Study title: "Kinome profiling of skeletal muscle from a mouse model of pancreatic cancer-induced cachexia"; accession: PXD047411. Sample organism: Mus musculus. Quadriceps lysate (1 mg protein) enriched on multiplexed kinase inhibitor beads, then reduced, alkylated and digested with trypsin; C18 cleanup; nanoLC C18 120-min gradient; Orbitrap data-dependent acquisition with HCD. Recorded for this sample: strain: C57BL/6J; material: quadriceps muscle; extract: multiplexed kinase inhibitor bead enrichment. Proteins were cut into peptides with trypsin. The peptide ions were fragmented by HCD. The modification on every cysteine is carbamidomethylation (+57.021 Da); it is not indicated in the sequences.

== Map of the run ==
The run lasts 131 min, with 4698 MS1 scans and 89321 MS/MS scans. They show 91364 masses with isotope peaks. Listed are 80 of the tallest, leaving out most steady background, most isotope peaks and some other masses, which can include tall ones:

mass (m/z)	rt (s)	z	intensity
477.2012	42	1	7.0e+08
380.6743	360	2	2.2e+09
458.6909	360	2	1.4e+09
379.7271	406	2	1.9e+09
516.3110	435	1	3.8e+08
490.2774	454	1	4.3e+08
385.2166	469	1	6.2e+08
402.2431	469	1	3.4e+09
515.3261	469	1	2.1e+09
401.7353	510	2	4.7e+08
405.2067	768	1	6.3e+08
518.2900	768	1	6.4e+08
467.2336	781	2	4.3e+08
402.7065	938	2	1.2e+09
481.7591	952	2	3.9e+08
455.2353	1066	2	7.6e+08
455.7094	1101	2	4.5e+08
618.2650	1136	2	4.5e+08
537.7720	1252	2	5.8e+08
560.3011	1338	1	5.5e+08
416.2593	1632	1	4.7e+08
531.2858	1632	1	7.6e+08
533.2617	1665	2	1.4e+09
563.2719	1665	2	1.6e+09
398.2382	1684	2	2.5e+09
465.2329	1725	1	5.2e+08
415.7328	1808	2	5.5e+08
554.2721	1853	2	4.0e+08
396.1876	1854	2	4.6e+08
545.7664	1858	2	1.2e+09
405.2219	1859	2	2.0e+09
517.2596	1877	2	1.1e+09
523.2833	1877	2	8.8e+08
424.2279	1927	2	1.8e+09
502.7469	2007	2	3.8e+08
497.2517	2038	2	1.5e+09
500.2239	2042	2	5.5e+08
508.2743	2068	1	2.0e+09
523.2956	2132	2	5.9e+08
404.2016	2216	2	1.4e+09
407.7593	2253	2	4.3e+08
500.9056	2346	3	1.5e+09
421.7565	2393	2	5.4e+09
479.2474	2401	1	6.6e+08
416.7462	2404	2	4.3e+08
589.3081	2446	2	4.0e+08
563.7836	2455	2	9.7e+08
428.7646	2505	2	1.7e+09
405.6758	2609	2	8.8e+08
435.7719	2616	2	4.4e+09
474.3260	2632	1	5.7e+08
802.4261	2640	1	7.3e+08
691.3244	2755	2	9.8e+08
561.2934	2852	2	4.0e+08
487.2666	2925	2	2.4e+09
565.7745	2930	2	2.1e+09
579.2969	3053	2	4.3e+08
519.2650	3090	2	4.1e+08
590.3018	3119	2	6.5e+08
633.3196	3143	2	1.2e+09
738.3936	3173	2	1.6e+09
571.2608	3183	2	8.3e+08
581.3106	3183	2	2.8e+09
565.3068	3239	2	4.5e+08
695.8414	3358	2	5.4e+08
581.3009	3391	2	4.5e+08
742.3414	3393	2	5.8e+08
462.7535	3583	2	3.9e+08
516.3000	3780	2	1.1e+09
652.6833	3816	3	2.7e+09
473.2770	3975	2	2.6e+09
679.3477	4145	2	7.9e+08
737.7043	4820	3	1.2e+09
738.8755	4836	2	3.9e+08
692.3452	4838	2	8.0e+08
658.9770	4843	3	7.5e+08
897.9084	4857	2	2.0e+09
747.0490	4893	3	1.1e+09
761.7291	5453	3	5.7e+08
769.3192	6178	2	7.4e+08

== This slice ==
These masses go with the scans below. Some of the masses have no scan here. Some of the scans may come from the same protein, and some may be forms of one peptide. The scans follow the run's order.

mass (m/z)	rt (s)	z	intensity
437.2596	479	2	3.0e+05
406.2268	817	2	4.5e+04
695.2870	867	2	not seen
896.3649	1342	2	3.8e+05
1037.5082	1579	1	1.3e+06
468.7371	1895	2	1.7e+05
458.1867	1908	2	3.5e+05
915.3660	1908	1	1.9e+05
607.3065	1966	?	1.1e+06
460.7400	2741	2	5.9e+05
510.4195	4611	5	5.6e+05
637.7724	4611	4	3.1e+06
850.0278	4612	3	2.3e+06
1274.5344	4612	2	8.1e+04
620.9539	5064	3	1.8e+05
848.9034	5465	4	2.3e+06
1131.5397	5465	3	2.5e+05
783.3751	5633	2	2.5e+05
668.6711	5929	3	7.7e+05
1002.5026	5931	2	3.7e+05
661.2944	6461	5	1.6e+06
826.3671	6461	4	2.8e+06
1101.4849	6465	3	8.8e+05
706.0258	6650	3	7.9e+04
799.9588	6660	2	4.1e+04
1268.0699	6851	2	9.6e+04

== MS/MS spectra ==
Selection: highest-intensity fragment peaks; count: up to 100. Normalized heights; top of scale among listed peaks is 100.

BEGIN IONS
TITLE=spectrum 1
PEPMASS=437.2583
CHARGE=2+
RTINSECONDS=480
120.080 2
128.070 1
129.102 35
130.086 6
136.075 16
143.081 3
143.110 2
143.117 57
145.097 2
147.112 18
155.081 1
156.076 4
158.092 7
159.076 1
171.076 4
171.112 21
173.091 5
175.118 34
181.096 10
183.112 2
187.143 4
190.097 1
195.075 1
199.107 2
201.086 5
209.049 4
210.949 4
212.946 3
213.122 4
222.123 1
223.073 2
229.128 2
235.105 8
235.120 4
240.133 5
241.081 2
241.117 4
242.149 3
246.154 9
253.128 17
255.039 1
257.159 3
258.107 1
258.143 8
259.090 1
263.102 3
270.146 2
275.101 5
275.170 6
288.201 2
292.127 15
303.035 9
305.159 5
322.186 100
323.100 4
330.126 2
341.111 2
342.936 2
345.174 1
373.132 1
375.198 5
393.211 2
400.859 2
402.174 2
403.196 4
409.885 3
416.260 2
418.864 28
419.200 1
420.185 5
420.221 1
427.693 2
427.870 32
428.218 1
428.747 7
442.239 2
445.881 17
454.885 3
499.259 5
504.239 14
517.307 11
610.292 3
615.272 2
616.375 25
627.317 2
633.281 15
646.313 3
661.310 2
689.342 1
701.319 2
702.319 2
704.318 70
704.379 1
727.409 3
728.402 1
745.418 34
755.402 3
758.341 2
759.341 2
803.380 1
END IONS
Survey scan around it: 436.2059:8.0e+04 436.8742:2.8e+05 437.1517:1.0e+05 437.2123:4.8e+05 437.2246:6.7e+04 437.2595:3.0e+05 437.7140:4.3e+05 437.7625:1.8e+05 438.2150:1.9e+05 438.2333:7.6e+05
Identified fragments: y1-NH3 (158.092) | y1 (175.118) | b2-H2O (240.133) | b2-NH3 (241.117) | b2 (258.143) | y2 (288.201) | y3 (416.260) | prec-NH3++ (428.747) | y4 (517.307) | y5 (616.375) | y6-H2O (727.409) | y6 (745.418)
Best hit: KEVTQLR (confidence 99%)
Protein: Keratin, type I cytoskeletal 9 (KRT9, P35527, Homo sapiens) (or a close relative), a common contaminant

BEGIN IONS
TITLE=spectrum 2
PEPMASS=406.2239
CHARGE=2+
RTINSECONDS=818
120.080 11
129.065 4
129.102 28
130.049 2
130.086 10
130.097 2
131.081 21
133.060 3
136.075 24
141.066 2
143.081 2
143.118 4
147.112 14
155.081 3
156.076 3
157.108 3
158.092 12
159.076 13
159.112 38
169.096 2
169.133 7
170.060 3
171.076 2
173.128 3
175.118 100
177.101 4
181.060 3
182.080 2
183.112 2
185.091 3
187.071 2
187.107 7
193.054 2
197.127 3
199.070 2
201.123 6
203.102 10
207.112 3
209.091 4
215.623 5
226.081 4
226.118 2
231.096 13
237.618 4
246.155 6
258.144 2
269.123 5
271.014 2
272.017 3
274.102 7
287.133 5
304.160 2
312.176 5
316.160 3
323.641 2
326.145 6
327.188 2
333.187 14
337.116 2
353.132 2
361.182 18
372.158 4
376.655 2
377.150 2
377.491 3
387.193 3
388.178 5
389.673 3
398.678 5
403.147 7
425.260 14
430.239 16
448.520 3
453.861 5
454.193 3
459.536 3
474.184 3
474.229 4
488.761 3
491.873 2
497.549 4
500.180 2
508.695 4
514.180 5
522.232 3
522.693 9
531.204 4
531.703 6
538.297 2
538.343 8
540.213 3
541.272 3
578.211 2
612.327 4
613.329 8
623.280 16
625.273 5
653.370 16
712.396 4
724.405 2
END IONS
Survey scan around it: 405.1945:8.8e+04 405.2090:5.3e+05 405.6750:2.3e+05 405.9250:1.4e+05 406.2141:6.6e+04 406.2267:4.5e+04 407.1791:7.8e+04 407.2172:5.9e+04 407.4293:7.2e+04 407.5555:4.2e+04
Identified fragments: a2 (131.081) | b2-H2O (141.066) | y1-H2O (157.108) | y1-NH3 (158.092) | b2 (159.076) | y1 (175.118) | b3 (274.102) | y2 (312.176) | y5++ (327.188) | y3 (425.260) | y4 (538.343) | y5 (653.370) | y6 (724.405)
Best hit: SADIIHR (confidence 99%)
Protein: Mitogen-activated protein kinase 14 (Mapk14, P47811)

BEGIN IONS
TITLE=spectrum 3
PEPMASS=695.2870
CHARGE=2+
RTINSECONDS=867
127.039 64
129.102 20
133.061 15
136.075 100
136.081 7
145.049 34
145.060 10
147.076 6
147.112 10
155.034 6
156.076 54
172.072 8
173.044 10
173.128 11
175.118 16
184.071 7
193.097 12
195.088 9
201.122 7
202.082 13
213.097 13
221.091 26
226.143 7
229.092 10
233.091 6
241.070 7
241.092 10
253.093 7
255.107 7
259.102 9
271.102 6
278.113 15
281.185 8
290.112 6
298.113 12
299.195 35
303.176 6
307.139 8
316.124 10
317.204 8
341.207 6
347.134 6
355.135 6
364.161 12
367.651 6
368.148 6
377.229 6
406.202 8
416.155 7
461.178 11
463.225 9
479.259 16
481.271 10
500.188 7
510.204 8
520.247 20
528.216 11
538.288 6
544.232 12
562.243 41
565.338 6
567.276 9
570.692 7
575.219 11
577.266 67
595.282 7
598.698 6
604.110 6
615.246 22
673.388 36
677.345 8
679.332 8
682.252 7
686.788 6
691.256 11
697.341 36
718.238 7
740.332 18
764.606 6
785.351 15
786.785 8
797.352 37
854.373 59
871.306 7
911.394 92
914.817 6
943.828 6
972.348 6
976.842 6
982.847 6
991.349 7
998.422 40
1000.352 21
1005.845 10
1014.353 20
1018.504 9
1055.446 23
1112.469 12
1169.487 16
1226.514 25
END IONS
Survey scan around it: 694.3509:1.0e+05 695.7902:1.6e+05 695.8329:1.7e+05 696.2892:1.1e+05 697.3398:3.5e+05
Identified fragments: Y immonium (136.075) | GGG internal (172.072) | y1 (175.118) | GGS-H2O internal (184.071) | a2 (193.097) | GGS internal (202.082) | b2 (221.091) | GGGG internal (229.092) | GGGS internal (259.102) | b3 (278.113) | y4 (406.202) | b6-H2O (461.178) | y5 (463.225) | y6 (520.247) | b8-H2O (575.219) | y7 (577.266) | y8 (740.332) | y9 (797.352) | y10 (854.373) | y11 (911.394) | y12 (998.422) | y13 (1055.446) | y14 (1112.469) | y15 (1169.487) | y16 (1226.514)
Best hit: YGGGGSGGGYGGGSGSR (confidence 99%)
Protein: Keratin, type I cytoskeletal 9 (KRT9, P35527, Homo sapiens) (or a close relative), a common contaminant

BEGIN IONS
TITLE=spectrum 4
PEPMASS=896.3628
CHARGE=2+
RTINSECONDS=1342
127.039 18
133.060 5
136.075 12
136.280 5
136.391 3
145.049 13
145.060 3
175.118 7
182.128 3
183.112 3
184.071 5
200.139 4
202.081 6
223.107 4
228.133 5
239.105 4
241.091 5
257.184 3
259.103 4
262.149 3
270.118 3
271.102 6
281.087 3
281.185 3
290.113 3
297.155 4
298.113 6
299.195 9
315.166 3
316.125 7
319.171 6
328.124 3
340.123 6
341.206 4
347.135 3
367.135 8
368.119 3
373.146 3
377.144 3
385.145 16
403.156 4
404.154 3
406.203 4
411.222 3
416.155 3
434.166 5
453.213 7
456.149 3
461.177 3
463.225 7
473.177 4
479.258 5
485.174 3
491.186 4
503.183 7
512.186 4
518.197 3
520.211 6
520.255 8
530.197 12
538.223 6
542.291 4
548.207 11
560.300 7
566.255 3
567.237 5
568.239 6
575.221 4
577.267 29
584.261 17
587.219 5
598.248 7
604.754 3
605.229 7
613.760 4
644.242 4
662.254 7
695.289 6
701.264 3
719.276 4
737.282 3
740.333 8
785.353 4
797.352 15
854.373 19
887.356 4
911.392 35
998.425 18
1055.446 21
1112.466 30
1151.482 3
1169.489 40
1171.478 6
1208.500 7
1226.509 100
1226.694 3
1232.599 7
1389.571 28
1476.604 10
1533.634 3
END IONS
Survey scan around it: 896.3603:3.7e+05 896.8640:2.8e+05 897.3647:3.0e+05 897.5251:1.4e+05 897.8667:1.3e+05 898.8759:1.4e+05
Compared with scan 3, the neutral mass is about 402.15 Da heavier. Recurring here: that scan's y9, y10, y11, y12, y13, y14, y15 and y16.
Identified fragments: Y immonium (136.075) | GS internal (145.060) | y1 (175.118) | b3-H2O (184.071) | b3 (202.081) | b4-H2O (241.091) | b4 (259.103) | y2 (262.149) | b5-H2O (298.113) | b5 (316.125) | y3 (319.171) | b6-H2O (385.145) | b6 (403.156) | y4 (406.203) | y5 (463.225) | b7-H2O (548.207) | y7 (577.267) | y16-H2O++ (604.754) | b8-H2O (605.229) | y16++ (613.760) | b9-H2O (662.254) | y17++ (695.289) | b10-H2O (719.276) | b10 (737.282) | y8 (740.333) | y9 (797.352) | y10 (854.373) | prec-H2O++ (887.356) | y11 (911.392) | y12 (998.425) | y13 (1055.446) | y14 (1112.466) | y15-H2O (1151.482) | y15 (1169.489) | y16-H2O (1208.500) | y16 (1226.509) | y17 (1389.571) | y18 (1476.604) | y19 (1533.634)
Best hit: GGSGGSYGGGGSGGGYGGGSGSR (confidence 99%)
Protein: Keratin, type I cytoskeletal 9 (KRT9, P35527, Homo sapiens) (or a close relative), a common contaminant

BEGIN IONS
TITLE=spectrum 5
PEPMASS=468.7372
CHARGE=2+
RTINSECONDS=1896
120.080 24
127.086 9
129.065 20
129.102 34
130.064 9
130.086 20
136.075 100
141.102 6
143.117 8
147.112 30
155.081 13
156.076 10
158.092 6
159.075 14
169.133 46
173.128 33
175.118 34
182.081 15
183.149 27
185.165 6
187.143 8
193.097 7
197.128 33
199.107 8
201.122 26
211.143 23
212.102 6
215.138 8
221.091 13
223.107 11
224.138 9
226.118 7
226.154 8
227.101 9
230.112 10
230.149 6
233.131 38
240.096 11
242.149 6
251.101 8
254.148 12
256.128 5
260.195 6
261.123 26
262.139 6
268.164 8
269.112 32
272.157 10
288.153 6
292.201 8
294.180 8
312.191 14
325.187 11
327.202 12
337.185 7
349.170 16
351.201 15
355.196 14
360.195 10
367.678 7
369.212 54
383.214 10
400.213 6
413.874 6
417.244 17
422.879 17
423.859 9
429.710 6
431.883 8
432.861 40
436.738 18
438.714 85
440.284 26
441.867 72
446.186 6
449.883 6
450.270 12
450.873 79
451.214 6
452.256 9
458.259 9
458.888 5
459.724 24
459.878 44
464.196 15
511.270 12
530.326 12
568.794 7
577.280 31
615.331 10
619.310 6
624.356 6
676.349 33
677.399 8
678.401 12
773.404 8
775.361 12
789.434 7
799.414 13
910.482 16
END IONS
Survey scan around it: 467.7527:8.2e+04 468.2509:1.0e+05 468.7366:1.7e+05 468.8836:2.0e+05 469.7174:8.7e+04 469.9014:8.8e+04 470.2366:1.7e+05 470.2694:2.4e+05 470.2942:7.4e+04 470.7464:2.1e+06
Identified fragments: y1-H2O (129.102) | y1-NH3 (130.086) | y1 (147.112) | b2-CH4SO (197.128) | a2 (233.131) | b2 (261.123) | y2 (262.139) | y3 (349.170) | b3 (360.195) | prec-CH4SO++ (436.738) | y4-H2O (446.186) | y4 (464.196) | y5 (577.280) | y6 (676.349) | y7 (789.434)
Best hit: M(+15.99)LVLDSDK (confidence 90%)
Protein: Mitogen-activated protein kinase 14 (Mapk14, P47811)

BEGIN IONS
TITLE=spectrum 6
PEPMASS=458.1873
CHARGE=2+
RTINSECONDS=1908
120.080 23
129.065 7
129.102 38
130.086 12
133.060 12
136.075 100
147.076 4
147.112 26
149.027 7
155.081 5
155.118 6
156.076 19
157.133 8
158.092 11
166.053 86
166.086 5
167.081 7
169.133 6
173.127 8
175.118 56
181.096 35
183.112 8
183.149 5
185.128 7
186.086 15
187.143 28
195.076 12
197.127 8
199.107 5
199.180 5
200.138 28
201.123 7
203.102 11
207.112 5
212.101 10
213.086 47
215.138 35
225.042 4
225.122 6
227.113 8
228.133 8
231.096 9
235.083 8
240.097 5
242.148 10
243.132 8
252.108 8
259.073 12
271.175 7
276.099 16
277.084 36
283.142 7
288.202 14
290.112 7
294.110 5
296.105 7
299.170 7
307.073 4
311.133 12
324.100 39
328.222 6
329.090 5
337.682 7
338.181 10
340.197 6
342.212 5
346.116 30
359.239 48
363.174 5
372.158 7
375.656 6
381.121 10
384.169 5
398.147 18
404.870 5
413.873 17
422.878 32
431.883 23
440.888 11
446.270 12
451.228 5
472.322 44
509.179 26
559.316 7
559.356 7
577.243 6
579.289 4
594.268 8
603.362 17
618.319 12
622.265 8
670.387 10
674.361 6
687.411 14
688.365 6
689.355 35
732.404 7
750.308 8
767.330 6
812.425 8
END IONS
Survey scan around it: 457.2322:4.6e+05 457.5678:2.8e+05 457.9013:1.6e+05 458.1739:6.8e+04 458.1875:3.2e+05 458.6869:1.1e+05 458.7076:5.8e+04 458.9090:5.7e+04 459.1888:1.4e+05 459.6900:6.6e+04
Identified fragments: Y immonium (136.075) | y1 (166.053) | y2-H2O (276.099) | y2-NH3 (277.084) | y2 (294.110) | a2 (296.105) | GQL internal (299.170) | b2 (324.100) | CGQ internal (346.116) | b3 (381.121) | b4 (509.179) | a5 (594.268) | b5 (622.265)
Best hit: YCGQLQM(+15.99) (confidence 98%)
Protein: Keratin, type I cytoskeletal 9 (KRT9, P35527, Homo sapiens) (or a close relative), a common contaminant

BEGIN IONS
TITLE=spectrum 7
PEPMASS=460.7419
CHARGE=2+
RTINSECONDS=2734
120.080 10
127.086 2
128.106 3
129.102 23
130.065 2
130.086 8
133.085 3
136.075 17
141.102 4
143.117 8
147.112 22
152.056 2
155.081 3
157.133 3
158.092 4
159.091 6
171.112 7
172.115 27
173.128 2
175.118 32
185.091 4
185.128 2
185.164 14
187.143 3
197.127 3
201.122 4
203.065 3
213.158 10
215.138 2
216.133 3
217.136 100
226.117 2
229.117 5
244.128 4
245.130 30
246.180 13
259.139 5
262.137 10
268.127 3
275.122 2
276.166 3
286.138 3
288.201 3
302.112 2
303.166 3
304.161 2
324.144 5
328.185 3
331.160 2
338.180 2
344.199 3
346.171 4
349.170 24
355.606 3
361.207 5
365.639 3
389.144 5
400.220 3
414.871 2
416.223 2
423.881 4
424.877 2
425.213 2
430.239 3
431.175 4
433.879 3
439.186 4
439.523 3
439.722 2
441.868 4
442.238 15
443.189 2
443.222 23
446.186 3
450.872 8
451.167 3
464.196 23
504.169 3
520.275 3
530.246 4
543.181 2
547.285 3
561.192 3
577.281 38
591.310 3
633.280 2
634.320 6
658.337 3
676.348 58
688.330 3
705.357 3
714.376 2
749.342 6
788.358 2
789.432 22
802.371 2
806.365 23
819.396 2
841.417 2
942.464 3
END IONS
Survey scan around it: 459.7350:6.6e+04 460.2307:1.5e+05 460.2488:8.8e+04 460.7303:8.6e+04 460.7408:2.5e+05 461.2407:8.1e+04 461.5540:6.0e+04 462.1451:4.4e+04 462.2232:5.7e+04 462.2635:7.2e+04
Compared with scan 5, the neutral mass is about 15.99 Da lighter. Recurring here: that scan's y1, y2, y3, y4, y5, y6 and y7. Shifted by that mass: scan 5's b2 to 245.130, b3 to 344.199.
Identified fragments: y1-H2O (129.102) | y1-NH3 (130.086) | y1 (147.112) | LV-CO internal (185.164) | LD-CO internal (201.122) | DS internal (203.065) | LV internal (213.158) | a2 (217.136) | LD internal (229.117) | y2-H2O (244.128) | b2 (245.130) | y2 (262.137) | VLD internal (328.185) | y3-H2O (331.160) | b3 (344.199) | y3 (349.170) | LDSD internal (431.175) | y4-H2O (446.186) | y4 (464.196) | y5 (577.281) | y6-H2O (658.337) | y6 (676.348) | y7 (789.432)
Best hit: MLVLDSDK (confidence 99%)
Protein: Mitogen-activated protein kinase 14 (Mapk14, P47811)

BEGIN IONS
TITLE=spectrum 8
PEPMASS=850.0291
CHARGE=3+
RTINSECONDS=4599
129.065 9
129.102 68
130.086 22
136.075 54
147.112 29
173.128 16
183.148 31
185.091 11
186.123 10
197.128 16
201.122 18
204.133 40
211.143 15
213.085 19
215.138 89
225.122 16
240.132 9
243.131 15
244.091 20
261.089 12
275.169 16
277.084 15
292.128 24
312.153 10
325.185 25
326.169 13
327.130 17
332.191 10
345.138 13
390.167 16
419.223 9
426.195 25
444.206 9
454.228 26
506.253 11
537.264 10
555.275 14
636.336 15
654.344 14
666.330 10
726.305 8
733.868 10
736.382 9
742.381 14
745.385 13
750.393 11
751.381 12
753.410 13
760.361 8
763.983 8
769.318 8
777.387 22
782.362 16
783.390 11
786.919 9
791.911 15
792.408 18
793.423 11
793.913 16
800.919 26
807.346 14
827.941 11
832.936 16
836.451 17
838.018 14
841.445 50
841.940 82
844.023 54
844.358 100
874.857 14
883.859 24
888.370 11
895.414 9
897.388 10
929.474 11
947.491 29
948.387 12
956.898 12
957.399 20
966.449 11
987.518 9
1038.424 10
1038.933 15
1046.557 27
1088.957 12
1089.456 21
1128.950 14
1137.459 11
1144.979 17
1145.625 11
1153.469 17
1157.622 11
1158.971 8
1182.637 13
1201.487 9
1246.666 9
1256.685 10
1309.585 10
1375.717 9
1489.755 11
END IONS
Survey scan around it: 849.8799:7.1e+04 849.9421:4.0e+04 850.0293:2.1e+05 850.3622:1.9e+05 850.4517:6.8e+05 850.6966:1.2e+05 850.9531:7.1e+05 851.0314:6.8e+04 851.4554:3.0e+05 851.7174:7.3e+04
Identified fragments: y1-H2O (129.102) | y1-NH3 (130.086) | Y immonium (136.075) | y1 (147.112) | y2-H2O (186.123) | y2 (204.133) | a2 (215.138) | b2-H2O (225.122) | b2 (243.131) | EGG internal (244.091) | y3 (275.169) | y4 (332.191) | y5 (419.223) | y6 (506.253) | y20+++ (726.305) | y21+++ (769.318) | y8 (782.362) | prec-H2O+++ (844.023) | prec-NH3+++ (844.358) | b15-H2O++ (874.857) | b15++ (883.859) | y17++ (888.370) | y9 (897.388) | b16-H2O++ (948.387) | y18++ (956.898) | b16++ (957.399) | y19++ (1038.424) | y19++ isotope (1038.933) | y20++ (1088.957) | y20++ isotope (1089.456) | b20-NH3++ (1128.950) | b20++ (1137.459) | y21++ (1153.469) | b22++ (1201.487)
Best hit: EIETYHNLLEGGQEDFESSGAGK plus a potassium ion in place of a proton (+37.956 Da), site not determined (confidence 90%)
Protein: Keratin, type I cytoskeletal 9 (KRT9, P35527, Homo sapiens) (or a close relative), a common contaminant

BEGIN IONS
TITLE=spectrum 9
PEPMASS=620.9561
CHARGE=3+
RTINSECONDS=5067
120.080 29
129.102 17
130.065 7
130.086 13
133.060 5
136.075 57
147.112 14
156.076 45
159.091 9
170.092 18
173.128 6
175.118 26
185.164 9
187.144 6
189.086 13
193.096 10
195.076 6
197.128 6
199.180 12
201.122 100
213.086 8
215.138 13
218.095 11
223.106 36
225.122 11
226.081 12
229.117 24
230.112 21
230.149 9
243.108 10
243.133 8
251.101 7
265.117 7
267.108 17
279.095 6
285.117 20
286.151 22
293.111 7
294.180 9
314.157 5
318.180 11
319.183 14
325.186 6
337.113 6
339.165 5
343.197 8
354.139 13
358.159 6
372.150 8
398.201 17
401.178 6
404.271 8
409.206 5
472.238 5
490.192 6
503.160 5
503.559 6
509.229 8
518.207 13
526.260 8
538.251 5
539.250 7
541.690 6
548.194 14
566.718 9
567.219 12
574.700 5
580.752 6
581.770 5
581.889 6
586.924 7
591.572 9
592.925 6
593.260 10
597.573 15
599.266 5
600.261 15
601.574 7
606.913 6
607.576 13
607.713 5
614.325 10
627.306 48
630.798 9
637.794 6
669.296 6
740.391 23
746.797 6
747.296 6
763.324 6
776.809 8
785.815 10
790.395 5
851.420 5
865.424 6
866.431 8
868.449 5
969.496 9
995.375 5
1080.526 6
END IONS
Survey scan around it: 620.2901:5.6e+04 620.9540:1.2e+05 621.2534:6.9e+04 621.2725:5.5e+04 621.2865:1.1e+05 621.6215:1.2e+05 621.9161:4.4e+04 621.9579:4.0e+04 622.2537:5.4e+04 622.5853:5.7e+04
Identified fragments: Y immonium (136.075) | y1 (156.076) | a2 (201.122) | b2 (229.117) | y2-H2O (267.108) | y2 (285.117) | y5++ (314.157) | TQI-H2O internal (325.186) | TQI internal (343.197) | ENQ-H2O internal (354.139) | b3 (358.159) | ENQ internal (372.150) | y3 (398.201) | ETQI internal (472.238) | y4-NH3 (509.229) | y4 (526.260) | b5 (600.261) | y5 (627.306) | y6 (740.391) | b6 (763.324) | y7-NH3 (851.420) | y7 (868.449) | y8 (969.496) | y9-H2O (1080.526)
Best hit: DIENQYETQITQIEH (confidence 99%)
Protein: Keratin, type I cytoskeletal 9 (KRT9, P35527, Homo sapiens) (or a close relative), a common contaminant

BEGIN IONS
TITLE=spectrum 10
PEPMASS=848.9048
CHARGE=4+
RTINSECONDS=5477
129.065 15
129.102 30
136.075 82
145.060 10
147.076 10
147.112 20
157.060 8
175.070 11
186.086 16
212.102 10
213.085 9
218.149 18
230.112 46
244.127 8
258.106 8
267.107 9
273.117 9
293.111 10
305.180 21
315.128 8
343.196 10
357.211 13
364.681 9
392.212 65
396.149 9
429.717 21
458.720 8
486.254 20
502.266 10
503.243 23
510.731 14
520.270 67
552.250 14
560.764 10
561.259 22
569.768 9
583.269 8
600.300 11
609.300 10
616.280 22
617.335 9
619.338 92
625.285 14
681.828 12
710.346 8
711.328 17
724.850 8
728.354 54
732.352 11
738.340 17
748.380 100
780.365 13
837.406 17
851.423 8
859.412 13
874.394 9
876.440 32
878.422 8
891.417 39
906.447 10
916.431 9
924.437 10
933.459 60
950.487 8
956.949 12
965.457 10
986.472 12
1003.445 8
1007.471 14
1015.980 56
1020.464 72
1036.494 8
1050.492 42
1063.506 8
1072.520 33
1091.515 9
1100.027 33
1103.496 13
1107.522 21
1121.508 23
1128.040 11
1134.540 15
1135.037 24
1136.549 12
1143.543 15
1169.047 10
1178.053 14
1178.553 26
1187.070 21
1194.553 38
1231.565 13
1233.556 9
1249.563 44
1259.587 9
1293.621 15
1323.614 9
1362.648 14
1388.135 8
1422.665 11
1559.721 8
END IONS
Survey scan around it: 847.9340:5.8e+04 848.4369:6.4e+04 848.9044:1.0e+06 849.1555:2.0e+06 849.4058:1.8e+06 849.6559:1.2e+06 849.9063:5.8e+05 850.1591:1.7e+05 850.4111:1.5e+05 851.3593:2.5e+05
Identified fragments: y1-H2O (129.102) | Y immonium (136.075) | SG internal (145.060) | SS-CO internal (147.076) | y1 (147.112) | SS-H2O internal (157.060) | SS internal (175.070) | GQ internal (186.086) | TQ-H2O internal (212.102) | y2 (218.149) | TQ internal (230.112) | b2 (244.127) | QE internal (258.106) | EH internal (267.107) | SGQ internal (273.117) | YE internal (293.111) | y3 (305.180) | GQE internal (315.128) | TQI internal (343.196) | b3 (357.211) | b6++ (364.681) | y4 (392.212) | EHE internal (396.149) | y8-H2O++ (429.717) | y9-NH3++ (458.720) | b4 (486.254) | y5-NH3 (503.243) | b8++ (510.731) | y5 (520.270) | b9-H2O++ (552.250) | b9++ (561.259) | b5-NH3 (583.269) | b5 (600.300) | b10-H2O++ (616.280) | y6 (619.338) | b10++ (625.285) | b11++ (681.828) | b6-H2O (710.346) | b6-NH3 (711.328) | b6 (728.354) | b12++ (732.352) | y7 (748.380) | y15++ (780.365) | y8-NH3 (859.412) | b7-NH3 (874.394) | y8 (876.440) | b7 (891.417) | y9-NH3 (916.431) | y9 (933.459) | y18-NH3++ (956.949) | y18++ (965.457) | y19-NH3++ (1007.471) | y19++ (1015.980) | b8 (1020.464) | b17++ (1050.492) | y20++ (1072.520) | b18-NH3++ (1091.515) | b18++ (1100.027) | b9-H2O (1103.496) | y11 (1107.522) | b9 (1121.508) | y21-NH3++ (1128.040) | b19-H2O++ (1134.540) | b19-NH3++ (1135.037) | y21++ (1136.549) | b19++ (1143.543) | b20-H2O++ (1178.053) | b20-NH3++ (1178.553) | y12 (1194.553) | b10-H2O (1231.565) | b10 (1249.563) | y13 (1293.621) | b11 (1362.648) | y14 (1422.665) | y15 (1559.721)
Best hit: KDIENQYETQITQIEHEVSSSGQEVQSSAK (confidence 99%)
Protein: Keratin, type I cytoskeletal 9 (KRT9, P35527, Homo sapiens) (or a close relative), a common contaminant

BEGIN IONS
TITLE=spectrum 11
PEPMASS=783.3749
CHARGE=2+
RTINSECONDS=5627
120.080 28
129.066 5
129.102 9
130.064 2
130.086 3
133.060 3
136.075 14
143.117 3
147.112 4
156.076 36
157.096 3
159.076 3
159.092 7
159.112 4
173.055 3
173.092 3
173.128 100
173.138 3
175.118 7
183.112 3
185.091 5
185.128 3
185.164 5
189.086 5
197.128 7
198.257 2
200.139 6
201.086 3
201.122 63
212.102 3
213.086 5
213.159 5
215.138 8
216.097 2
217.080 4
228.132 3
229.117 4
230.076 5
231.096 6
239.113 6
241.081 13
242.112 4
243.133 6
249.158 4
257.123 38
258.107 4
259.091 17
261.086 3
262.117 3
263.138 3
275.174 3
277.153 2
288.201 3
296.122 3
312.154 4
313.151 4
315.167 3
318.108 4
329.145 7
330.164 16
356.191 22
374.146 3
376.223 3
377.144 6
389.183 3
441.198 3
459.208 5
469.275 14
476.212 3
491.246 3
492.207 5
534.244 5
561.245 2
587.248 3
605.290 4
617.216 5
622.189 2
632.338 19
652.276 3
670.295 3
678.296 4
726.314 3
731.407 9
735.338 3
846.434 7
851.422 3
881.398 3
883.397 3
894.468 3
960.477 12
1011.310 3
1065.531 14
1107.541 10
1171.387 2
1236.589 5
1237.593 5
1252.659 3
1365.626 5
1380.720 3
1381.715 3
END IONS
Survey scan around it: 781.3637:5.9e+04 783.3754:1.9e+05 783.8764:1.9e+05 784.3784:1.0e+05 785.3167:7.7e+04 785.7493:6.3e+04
Identified fragments: F immonium (120.080) | Y immonium (136.075) | y1 (156.076) | a2 (173.128) | b2-H2O (183.112) | LV-CO internal (185.164) | b2 (201.122) | LV internal (213.159) | LE-CO internal (215.138) | ND internal (230.076) | EE-CO internal (231.096) | y2-H2O (239.113) | EE-H2O internal (241.081) | LE internal (243.133) | YL-CO internal (249.158) | y2 (257.123) | EE internal (259.091) | FN internal (262.117) | VY internal (263.138) | YL internal (277.153) | b3-H2O (312.154) | NDV internal (329.145) | b3 (330.164) | y3 (356.191) | VYL internal (376.223) | FND internal (377.144) | b4-H2O (441.198) | b4 (459.208) | y4 (469.275) | FNDV internal (476.212) | DVYL internal (491.246) | NDVY internal (492.207) | y5 (632.338) | y6 (731.407) | y7 (846.434) | y8 (960.477) | y9 (1107.541) | y10 (1236.589) | y10 isotope (1237.593) | y11 (1365.626)
Best hit: SLEEFNDVYLVTH (confidence 99%)
Protein: Mitogen-activated protein kinase 14 (Mapk14, P47811)

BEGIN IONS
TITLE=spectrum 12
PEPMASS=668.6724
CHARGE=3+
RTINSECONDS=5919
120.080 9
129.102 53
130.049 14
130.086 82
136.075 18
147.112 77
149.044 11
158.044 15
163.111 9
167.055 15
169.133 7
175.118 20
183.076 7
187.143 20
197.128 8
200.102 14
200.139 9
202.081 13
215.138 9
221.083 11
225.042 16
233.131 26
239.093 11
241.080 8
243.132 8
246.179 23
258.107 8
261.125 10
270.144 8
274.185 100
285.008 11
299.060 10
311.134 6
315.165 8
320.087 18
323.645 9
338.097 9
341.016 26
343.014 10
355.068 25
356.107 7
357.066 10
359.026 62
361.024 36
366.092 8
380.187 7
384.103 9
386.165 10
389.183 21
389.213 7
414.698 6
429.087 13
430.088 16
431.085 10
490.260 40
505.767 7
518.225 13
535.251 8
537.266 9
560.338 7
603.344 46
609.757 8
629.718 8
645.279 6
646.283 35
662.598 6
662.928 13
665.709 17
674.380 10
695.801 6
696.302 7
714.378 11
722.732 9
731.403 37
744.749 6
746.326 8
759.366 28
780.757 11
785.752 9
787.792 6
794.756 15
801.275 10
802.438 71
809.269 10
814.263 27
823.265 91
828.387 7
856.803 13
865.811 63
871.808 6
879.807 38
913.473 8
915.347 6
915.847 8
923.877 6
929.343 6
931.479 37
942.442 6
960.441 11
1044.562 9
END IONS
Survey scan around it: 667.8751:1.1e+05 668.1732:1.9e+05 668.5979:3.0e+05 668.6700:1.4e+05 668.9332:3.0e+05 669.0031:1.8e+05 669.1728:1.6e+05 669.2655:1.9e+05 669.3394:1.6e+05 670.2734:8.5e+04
Identified fragments: y1 (175.118) | b2-CH4SO (197.128) | a2 (233.131) | b2 (261.125) | y2 (274.185) | ISN internal (315.165) | QEQ internal (386.165) | b3 (389.183) | y3 (389.213) | y4 (490.260) | b4 (518.225) | y5 (603.344) | b5 (646.283) | y6-NH3 (714.378) | y6 (731.403) | b6 (759.366) | y7 (802.438) | b7-H2O (828.387) | y8-H2O (913.473) | y8 (931.479) | b8 (960.441) | y9 (1044.562)
Best hit: M(+15.99)IQEQISNLEAQITDVR (confidence 99%)
Protein: Keratin, type I cytoskeletal 9 (KRT9, P35527, Homo sapiens) (or a close relative), a common contaminant

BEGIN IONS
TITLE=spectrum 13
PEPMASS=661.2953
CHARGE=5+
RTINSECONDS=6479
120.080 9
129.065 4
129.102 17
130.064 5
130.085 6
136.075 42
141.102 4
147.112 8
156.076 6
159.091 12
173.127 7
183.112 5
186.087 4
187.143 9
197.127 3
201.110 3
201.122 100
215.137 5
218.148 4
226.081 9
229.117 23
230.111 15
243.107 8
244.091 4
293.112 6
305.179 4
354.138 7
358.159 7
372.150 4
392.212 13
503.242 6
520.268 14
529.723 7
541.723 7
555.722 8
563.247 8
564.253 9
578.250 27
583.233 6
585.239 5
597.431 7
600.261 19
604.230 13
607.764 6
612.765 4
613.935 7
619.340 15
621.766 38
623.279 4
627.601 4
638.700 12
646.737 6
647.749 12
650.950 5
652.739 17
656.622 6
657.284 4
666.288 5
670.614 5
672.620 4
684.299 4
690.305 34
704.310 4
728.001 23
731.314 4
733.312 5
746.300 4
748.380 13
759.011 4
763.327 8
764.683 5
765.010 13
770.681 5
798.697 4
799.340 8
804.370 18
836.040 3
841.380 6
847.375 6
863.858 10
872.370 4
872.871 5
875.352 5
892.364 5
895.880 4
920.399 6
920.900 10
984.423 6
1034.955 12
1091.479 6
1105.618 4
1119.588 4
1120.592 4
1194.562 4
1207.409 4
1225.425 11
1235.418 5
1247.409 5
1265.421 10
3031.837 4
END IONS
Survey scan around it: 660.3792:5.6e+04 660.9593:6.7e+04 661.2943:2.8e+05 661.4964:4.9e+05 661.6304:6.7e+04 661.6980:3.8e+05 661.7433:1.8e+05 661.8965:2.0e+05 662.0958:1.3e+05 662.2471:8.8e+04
Compared with scan 10, this peptide measures about 90.15 Da lighter. The peaks in common include scan 10's y1, y2, y3, y4, y5 and y6. Moved by the same mass, divided by the ion's charge: scan 10's y18++ to 920.399 (y17++ here), y21++ to 1091.479 (y20++ here).
Identified fragments: y1-H2O (129.102) | y1-NH3 (130.085) | Y immonium (136.075) | y1 (147.112) | GQ internal (186.087) | IT-CO internal (187.143) | IT-H2O internal (197.127) | a2 (201.122) | IT internal (215.137) | y2 (218.148) | EN-H2O internal (226.081) | b2 (229.117) | TQ internal (230.111) | NQ internal (243.107) | EN internal (244.091) | YE internal (293.112) | y3 (305.179) | ENQ-H2O internal (354.138) | b3 (358.159) | ENQ internal (372.150) | y4 (392.212) | y5-NH3 (503.242) | y5 (520.268) | y10++ (529.723) | b5-NH3 (583.233) | b5 (600.261) | y17+++ (613.935) | y6 (619.340) | y18+++ (656.622) | y13-H2O++ (657.284) | y13++ (666.288) | y19+++ (690.305) | y20+++ (728.001) | b6-NH3 (746.300) | b6 (763.327) | y21+++ (770.681) | y15++ (799.340) | y22+++ (804.370) | y23+++ (847.375) | y16++ (863.858) | b7 (892.364) | y17++ (920.399) | y17++ isotope (920.900) | y18++ (984.423) | y19++ (1034.955) | y20++ (1091.479)
Best hit: DIENQYETQITQIEHEVSSSGQEVQSSAK with a calcium ion in place of two protons (+37.947 Da) (unlocalised) (confidence 90%)
Protein: Keratin, type I cytoskeletal 9 (KRT9, P35527, Homo sapiens) (or a close relative), a common contaminant

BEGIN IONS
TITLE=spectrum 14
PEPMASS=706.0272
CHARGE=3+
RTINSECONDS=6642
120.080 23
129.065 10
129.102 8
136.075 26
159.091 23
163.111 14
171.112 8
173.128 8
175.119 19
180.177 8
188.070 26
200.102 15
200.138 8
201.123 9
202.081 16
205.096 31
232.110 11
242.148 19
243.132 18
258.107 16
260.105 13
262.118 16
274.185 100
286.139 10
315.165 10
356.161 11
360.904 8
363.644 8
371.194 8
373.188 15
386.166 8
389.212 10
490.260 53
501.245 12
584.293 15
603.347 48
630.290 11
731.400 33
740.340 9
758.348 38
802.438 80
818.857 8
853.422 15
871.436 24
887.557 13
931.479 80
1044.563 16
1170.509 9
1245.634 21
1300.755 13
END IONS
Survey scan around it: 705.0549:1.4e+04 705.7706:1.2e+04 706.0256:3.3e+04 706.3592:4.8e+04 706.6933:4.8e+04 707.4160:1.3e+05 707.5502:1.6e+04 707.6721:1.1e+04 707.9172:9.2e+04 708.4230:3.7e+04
Against scan 12, this peptide measures about 112.06 Da heavier. Recurring here: scan 12's y2, y3, y4, y5, y6, y7, y8 and y9. Shifted by that mass: scan 12's b2 to 373.188 (b3 here), b3 to 501.245 (b4 here), b4 to 630.290 (b5 here), b5 to 758.348 (b6 here), b6 to 871.436 (b7 here).
Identified fragments: IS-CO internal (173.128) | y1 (175.119) | AQ internal (200.102) | IS internal (201.123) | SN internal (202.081) | a2 (232.110) | IQ internal (242.148) | LE internal (243.132) | QE internal (258.107) | b2 (260.105) | y2 (274.185) | ISN internal (315.165) | b3-NH3 (356.161) | IQE internal (371.194) | b3 (373.188) | QEQ internal (386.166) | y3 (389.212) | y4 (490.260) | b4 (501.245) | y5 (603.347) | b5 (630.290) | y6 (731.400) | b6-H2O (740.340) | b6 (758.348) | y7 (802.438) | b7-H2O (853.422) | b7 (871.436) | y8 (931.479) | y9 (1044.563) | y11 (1245.634)
Best hit: QMIQEQISNLEAQITDVR (confidence 99%)
Protein: Keratin, type I cytoskeletal 9 (KRT9, P35527, Homo sapiens) (or a close relative), a common contaminant

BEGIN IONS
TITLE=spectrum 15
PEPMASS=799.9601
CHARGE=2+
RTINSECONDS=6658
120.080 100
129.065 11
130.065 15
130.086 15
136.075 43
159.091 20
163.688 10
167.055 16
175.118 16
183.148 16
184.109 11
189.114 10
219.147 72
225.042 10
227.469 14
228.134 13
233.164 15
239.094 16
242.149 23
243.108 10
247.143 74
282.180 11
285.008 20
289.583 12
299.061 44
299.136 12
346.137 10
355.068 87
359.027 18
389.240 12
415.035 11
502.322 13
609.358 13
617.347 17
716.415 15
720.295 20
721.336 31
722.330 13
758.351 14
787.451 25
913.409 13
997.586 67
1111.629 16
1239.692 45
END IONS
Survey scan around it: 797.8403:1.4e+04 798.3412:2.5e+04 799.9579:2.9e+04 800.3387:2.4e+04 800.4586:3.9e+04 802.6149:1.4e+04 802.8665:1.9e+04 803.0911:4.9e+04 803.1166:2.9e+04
Identified fragments: F immonium (120.080) | GA internal (129.065) | y1-NH3 (130.086) | a2 (219.147) | IGA internal (242.149) | GAN internal (243.108) | b2 (247.143) | PLA internal (282.180) | y3 (389.240) | y4 (502.322) | PLAVDL internal (609.358) | y5 (617.347) | y6 (716.415) | y7 (787.451) | y9 (997.586) | y10 (1111.629) | y12 (1239.692)
Best hit: VFIGANPLAVDLLEK (confidence 99%)
Protein: Mitogen-activated protein kinase 14 (Mapk14, P47811)

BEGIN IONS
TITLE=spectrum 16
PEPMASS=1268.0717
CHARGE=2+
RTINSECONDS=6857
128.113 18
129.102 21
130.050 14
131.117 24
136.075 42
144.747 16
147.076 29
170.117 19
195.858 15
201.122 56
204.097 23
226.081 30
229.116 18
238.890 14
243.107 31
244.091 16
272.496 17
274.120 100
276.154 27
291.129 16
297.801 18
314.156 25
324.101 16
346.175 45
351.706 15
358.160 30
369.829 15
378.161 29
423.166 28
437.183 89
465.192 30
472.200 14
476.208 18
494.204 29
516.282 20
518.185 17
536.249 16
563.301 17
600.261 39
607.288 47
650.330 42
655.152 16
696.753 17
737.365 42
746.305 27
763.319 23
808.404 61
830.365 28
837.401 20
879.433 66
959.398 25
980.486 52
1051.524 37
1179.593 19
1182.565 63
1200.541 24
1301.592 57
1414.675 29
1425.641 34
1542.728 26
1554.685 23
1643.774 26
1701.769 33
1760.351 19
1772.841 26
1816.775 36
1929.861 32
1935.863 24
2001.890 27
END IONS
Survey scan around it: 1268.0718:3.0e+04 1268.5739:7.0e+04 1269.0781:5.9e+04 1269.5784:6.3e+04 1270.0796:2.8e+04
Compared with scan 9, the neutral mass is about 674.28 Da heavier. Shared peaks include scan 9's b2, b3, b5 and b6. Moved by the same mass: scan 9's y1 to 830.365 (y8 here), y2 to 959.398 (y9 here), y4 to 1200.541 (y11 here), y5 to 1301.592 (y12 here), y6 to 1414.675 (y13 here).
Identified fragments: y1-NH3 (130.050) | Y immonium (136.075) | y1 (147.076) | a2 (201.122) | y2 (204.097) | b2 (229.116) | y3 (291.129) | b3 (358.160) | y4 (378.161) | y5 (465.192) | b4 (472.200) | b5 (600.261) | b6-NH3 (746.305) | b6 (763.319) | y8 (830.365) | y9 (959.398) | y11 (1200.541) | y12 (1301.592) | y13 (1414.675) | y14 (1542.728) | y15 (1643.774) | y16 (1772.841) | y17 (1935.863)
Best hit: DIENQYETQITQIEHEVSSSGQ (confidence 99%)
Protein: Keratin, type I cytoskeletal 9 (KRT9, P35527, Homo sapiens) (or a close relative), a common contaminant

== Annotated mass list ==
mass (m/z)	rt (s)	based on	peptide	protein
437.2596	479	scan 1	KEVTQLR	KRT9 of Homo sapiens (or a close relative), a contaminant
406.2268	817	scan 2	SADIIHR	Mapk14
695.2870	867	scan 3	YGGGGSGGGYGGGSGSR	KRT9 of Homo sapiens (or a close relative), a contaminant
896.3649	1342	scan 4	GGSGGSYGGGGSGGGYGGGSGSR	KRT9 of Homo sapiens (or a close relative), a contaminant
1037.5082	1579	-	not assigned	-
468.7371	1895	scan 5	M(+15.99)LVLDSDK	Mapk14
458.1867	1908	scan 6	YCGQLQM(+15.99)	KRT9 of Homo sapiens (or a close relative), a contaminant
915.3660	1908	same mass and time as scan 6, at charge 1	YCGQLQM(+15.99)	KRT9 of Homo sapiens (or a close relative), a contaminant
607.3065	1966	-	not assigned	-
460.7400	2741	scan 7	MLVLDSDK	Mapk14
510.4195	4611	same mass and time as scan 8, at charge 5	EIETYHNLLEGGQEDFESSGAGK + a potassium ion in place of a proton (+37.956 Da) (site open)	KRT9 of Homo sapiens (or a close relative), a contaminant
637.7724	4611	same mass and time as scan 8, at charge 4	EIETYHNLLEGGQEDFESSGAGK and a potassium ion in place of a proton (+37.956 Da), position not fixed by the fragments	KRT9 of Homo sapiens (or a close relative), a contaminant
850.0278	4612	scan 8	EIETYHNLLEGGQEDFESSGAGK and a potassium ion in place of a proton (+37.956 Da), position not fixed by the fragments	KRT9 of Homo sapiens (or a close relative), a contaminant
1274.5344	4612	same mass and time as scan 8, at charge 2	EIETYHNLLEGGQEDFESSGAGK with a potassium ion in place of a proton (+37.956 Da); the site is not settled	KRT9 of Homo sapiens (or a close relative), a contaminant
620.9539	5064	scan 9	DIENQYETQITQIEH	KRT9 of Homo sapiens (or a close relative), a contaminant
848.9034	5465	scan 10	KDIENQYETQITQIEHEVSSSGQEVQSSAK	KRT9 of Homo sapiens (or a close relative), a contaminant
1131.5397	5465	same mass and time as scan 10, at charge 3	KDIENQYETQITQIEHEVSSSGQEVQSSAK	KRT9 of Homo sapiens (or a close relative), a contaminant
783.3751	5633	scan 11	SLEEFNDVYLVTH	Mapk14
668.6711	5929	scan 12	M(+15.99)IQEQISNLEAQITDVR	KRT9 of Homo sapiens (or a close relative), a contaminant
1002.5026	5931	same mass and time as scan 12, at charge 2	M(+15.99)IQEQISNLEAQITDVR	KRT9 of Homo sapiens (or a close relative), a contaminant
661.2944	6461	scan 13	DIENQYETQITQIEHEVSSSGQEVQSSAK, carrying a calcium ion in place of two protons (+37.947 Da) at an undetermined site	KRT9 of Homo sapiens (or a close relative), a contaminant
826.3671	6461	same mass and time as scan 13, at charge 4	DIENQYETQITQIEHEVSSSGQEVQSSAK + a calcium ion in place of two protons (+37.947 Da) (site open)	KRT9 of Homo sapiens (or a close relative), a contaminant
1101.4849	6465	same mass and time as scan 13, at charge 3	DIENQYETQITQIEHEVSSSGQEVQSSAK with a calcium ion in place of two protons (+37.947 Da); the site is not settled	KRT9 of Homo sapiens (or a close relative), a contaminant
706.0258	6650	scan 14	QMIQEQISNLEAQITDVR	KRT9 of Homo sapiens (or a close relative), a contaminant
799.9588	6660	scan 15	VFIGANPLAVDLLEK	Mapk14
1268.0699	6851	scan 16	DIENQYETQITQIEHEVSSSGQ	KRT9 of Homo sapiens (or a close relative), a contaminant

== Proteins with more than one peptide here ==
- Scans 1, 3, 4, 6, 8, 9, 10, 12, 13, 14 and 16: 11 peptides of Keratin, type I cytoskeletal 9 (KRT9, P35527, Homo sapiens), a common contaminant. These scans cover residues 339-374, 405-427, 450-472 and 491-513 of its 623 residues.
- Scans 2, 5, 7, 11 and 15: 4 peptides of Mitogen-activated protein kinase 14 (Mapk14, P47811). These scans cover residues 95-107, 143-149 and 273-295 of its 360 residues.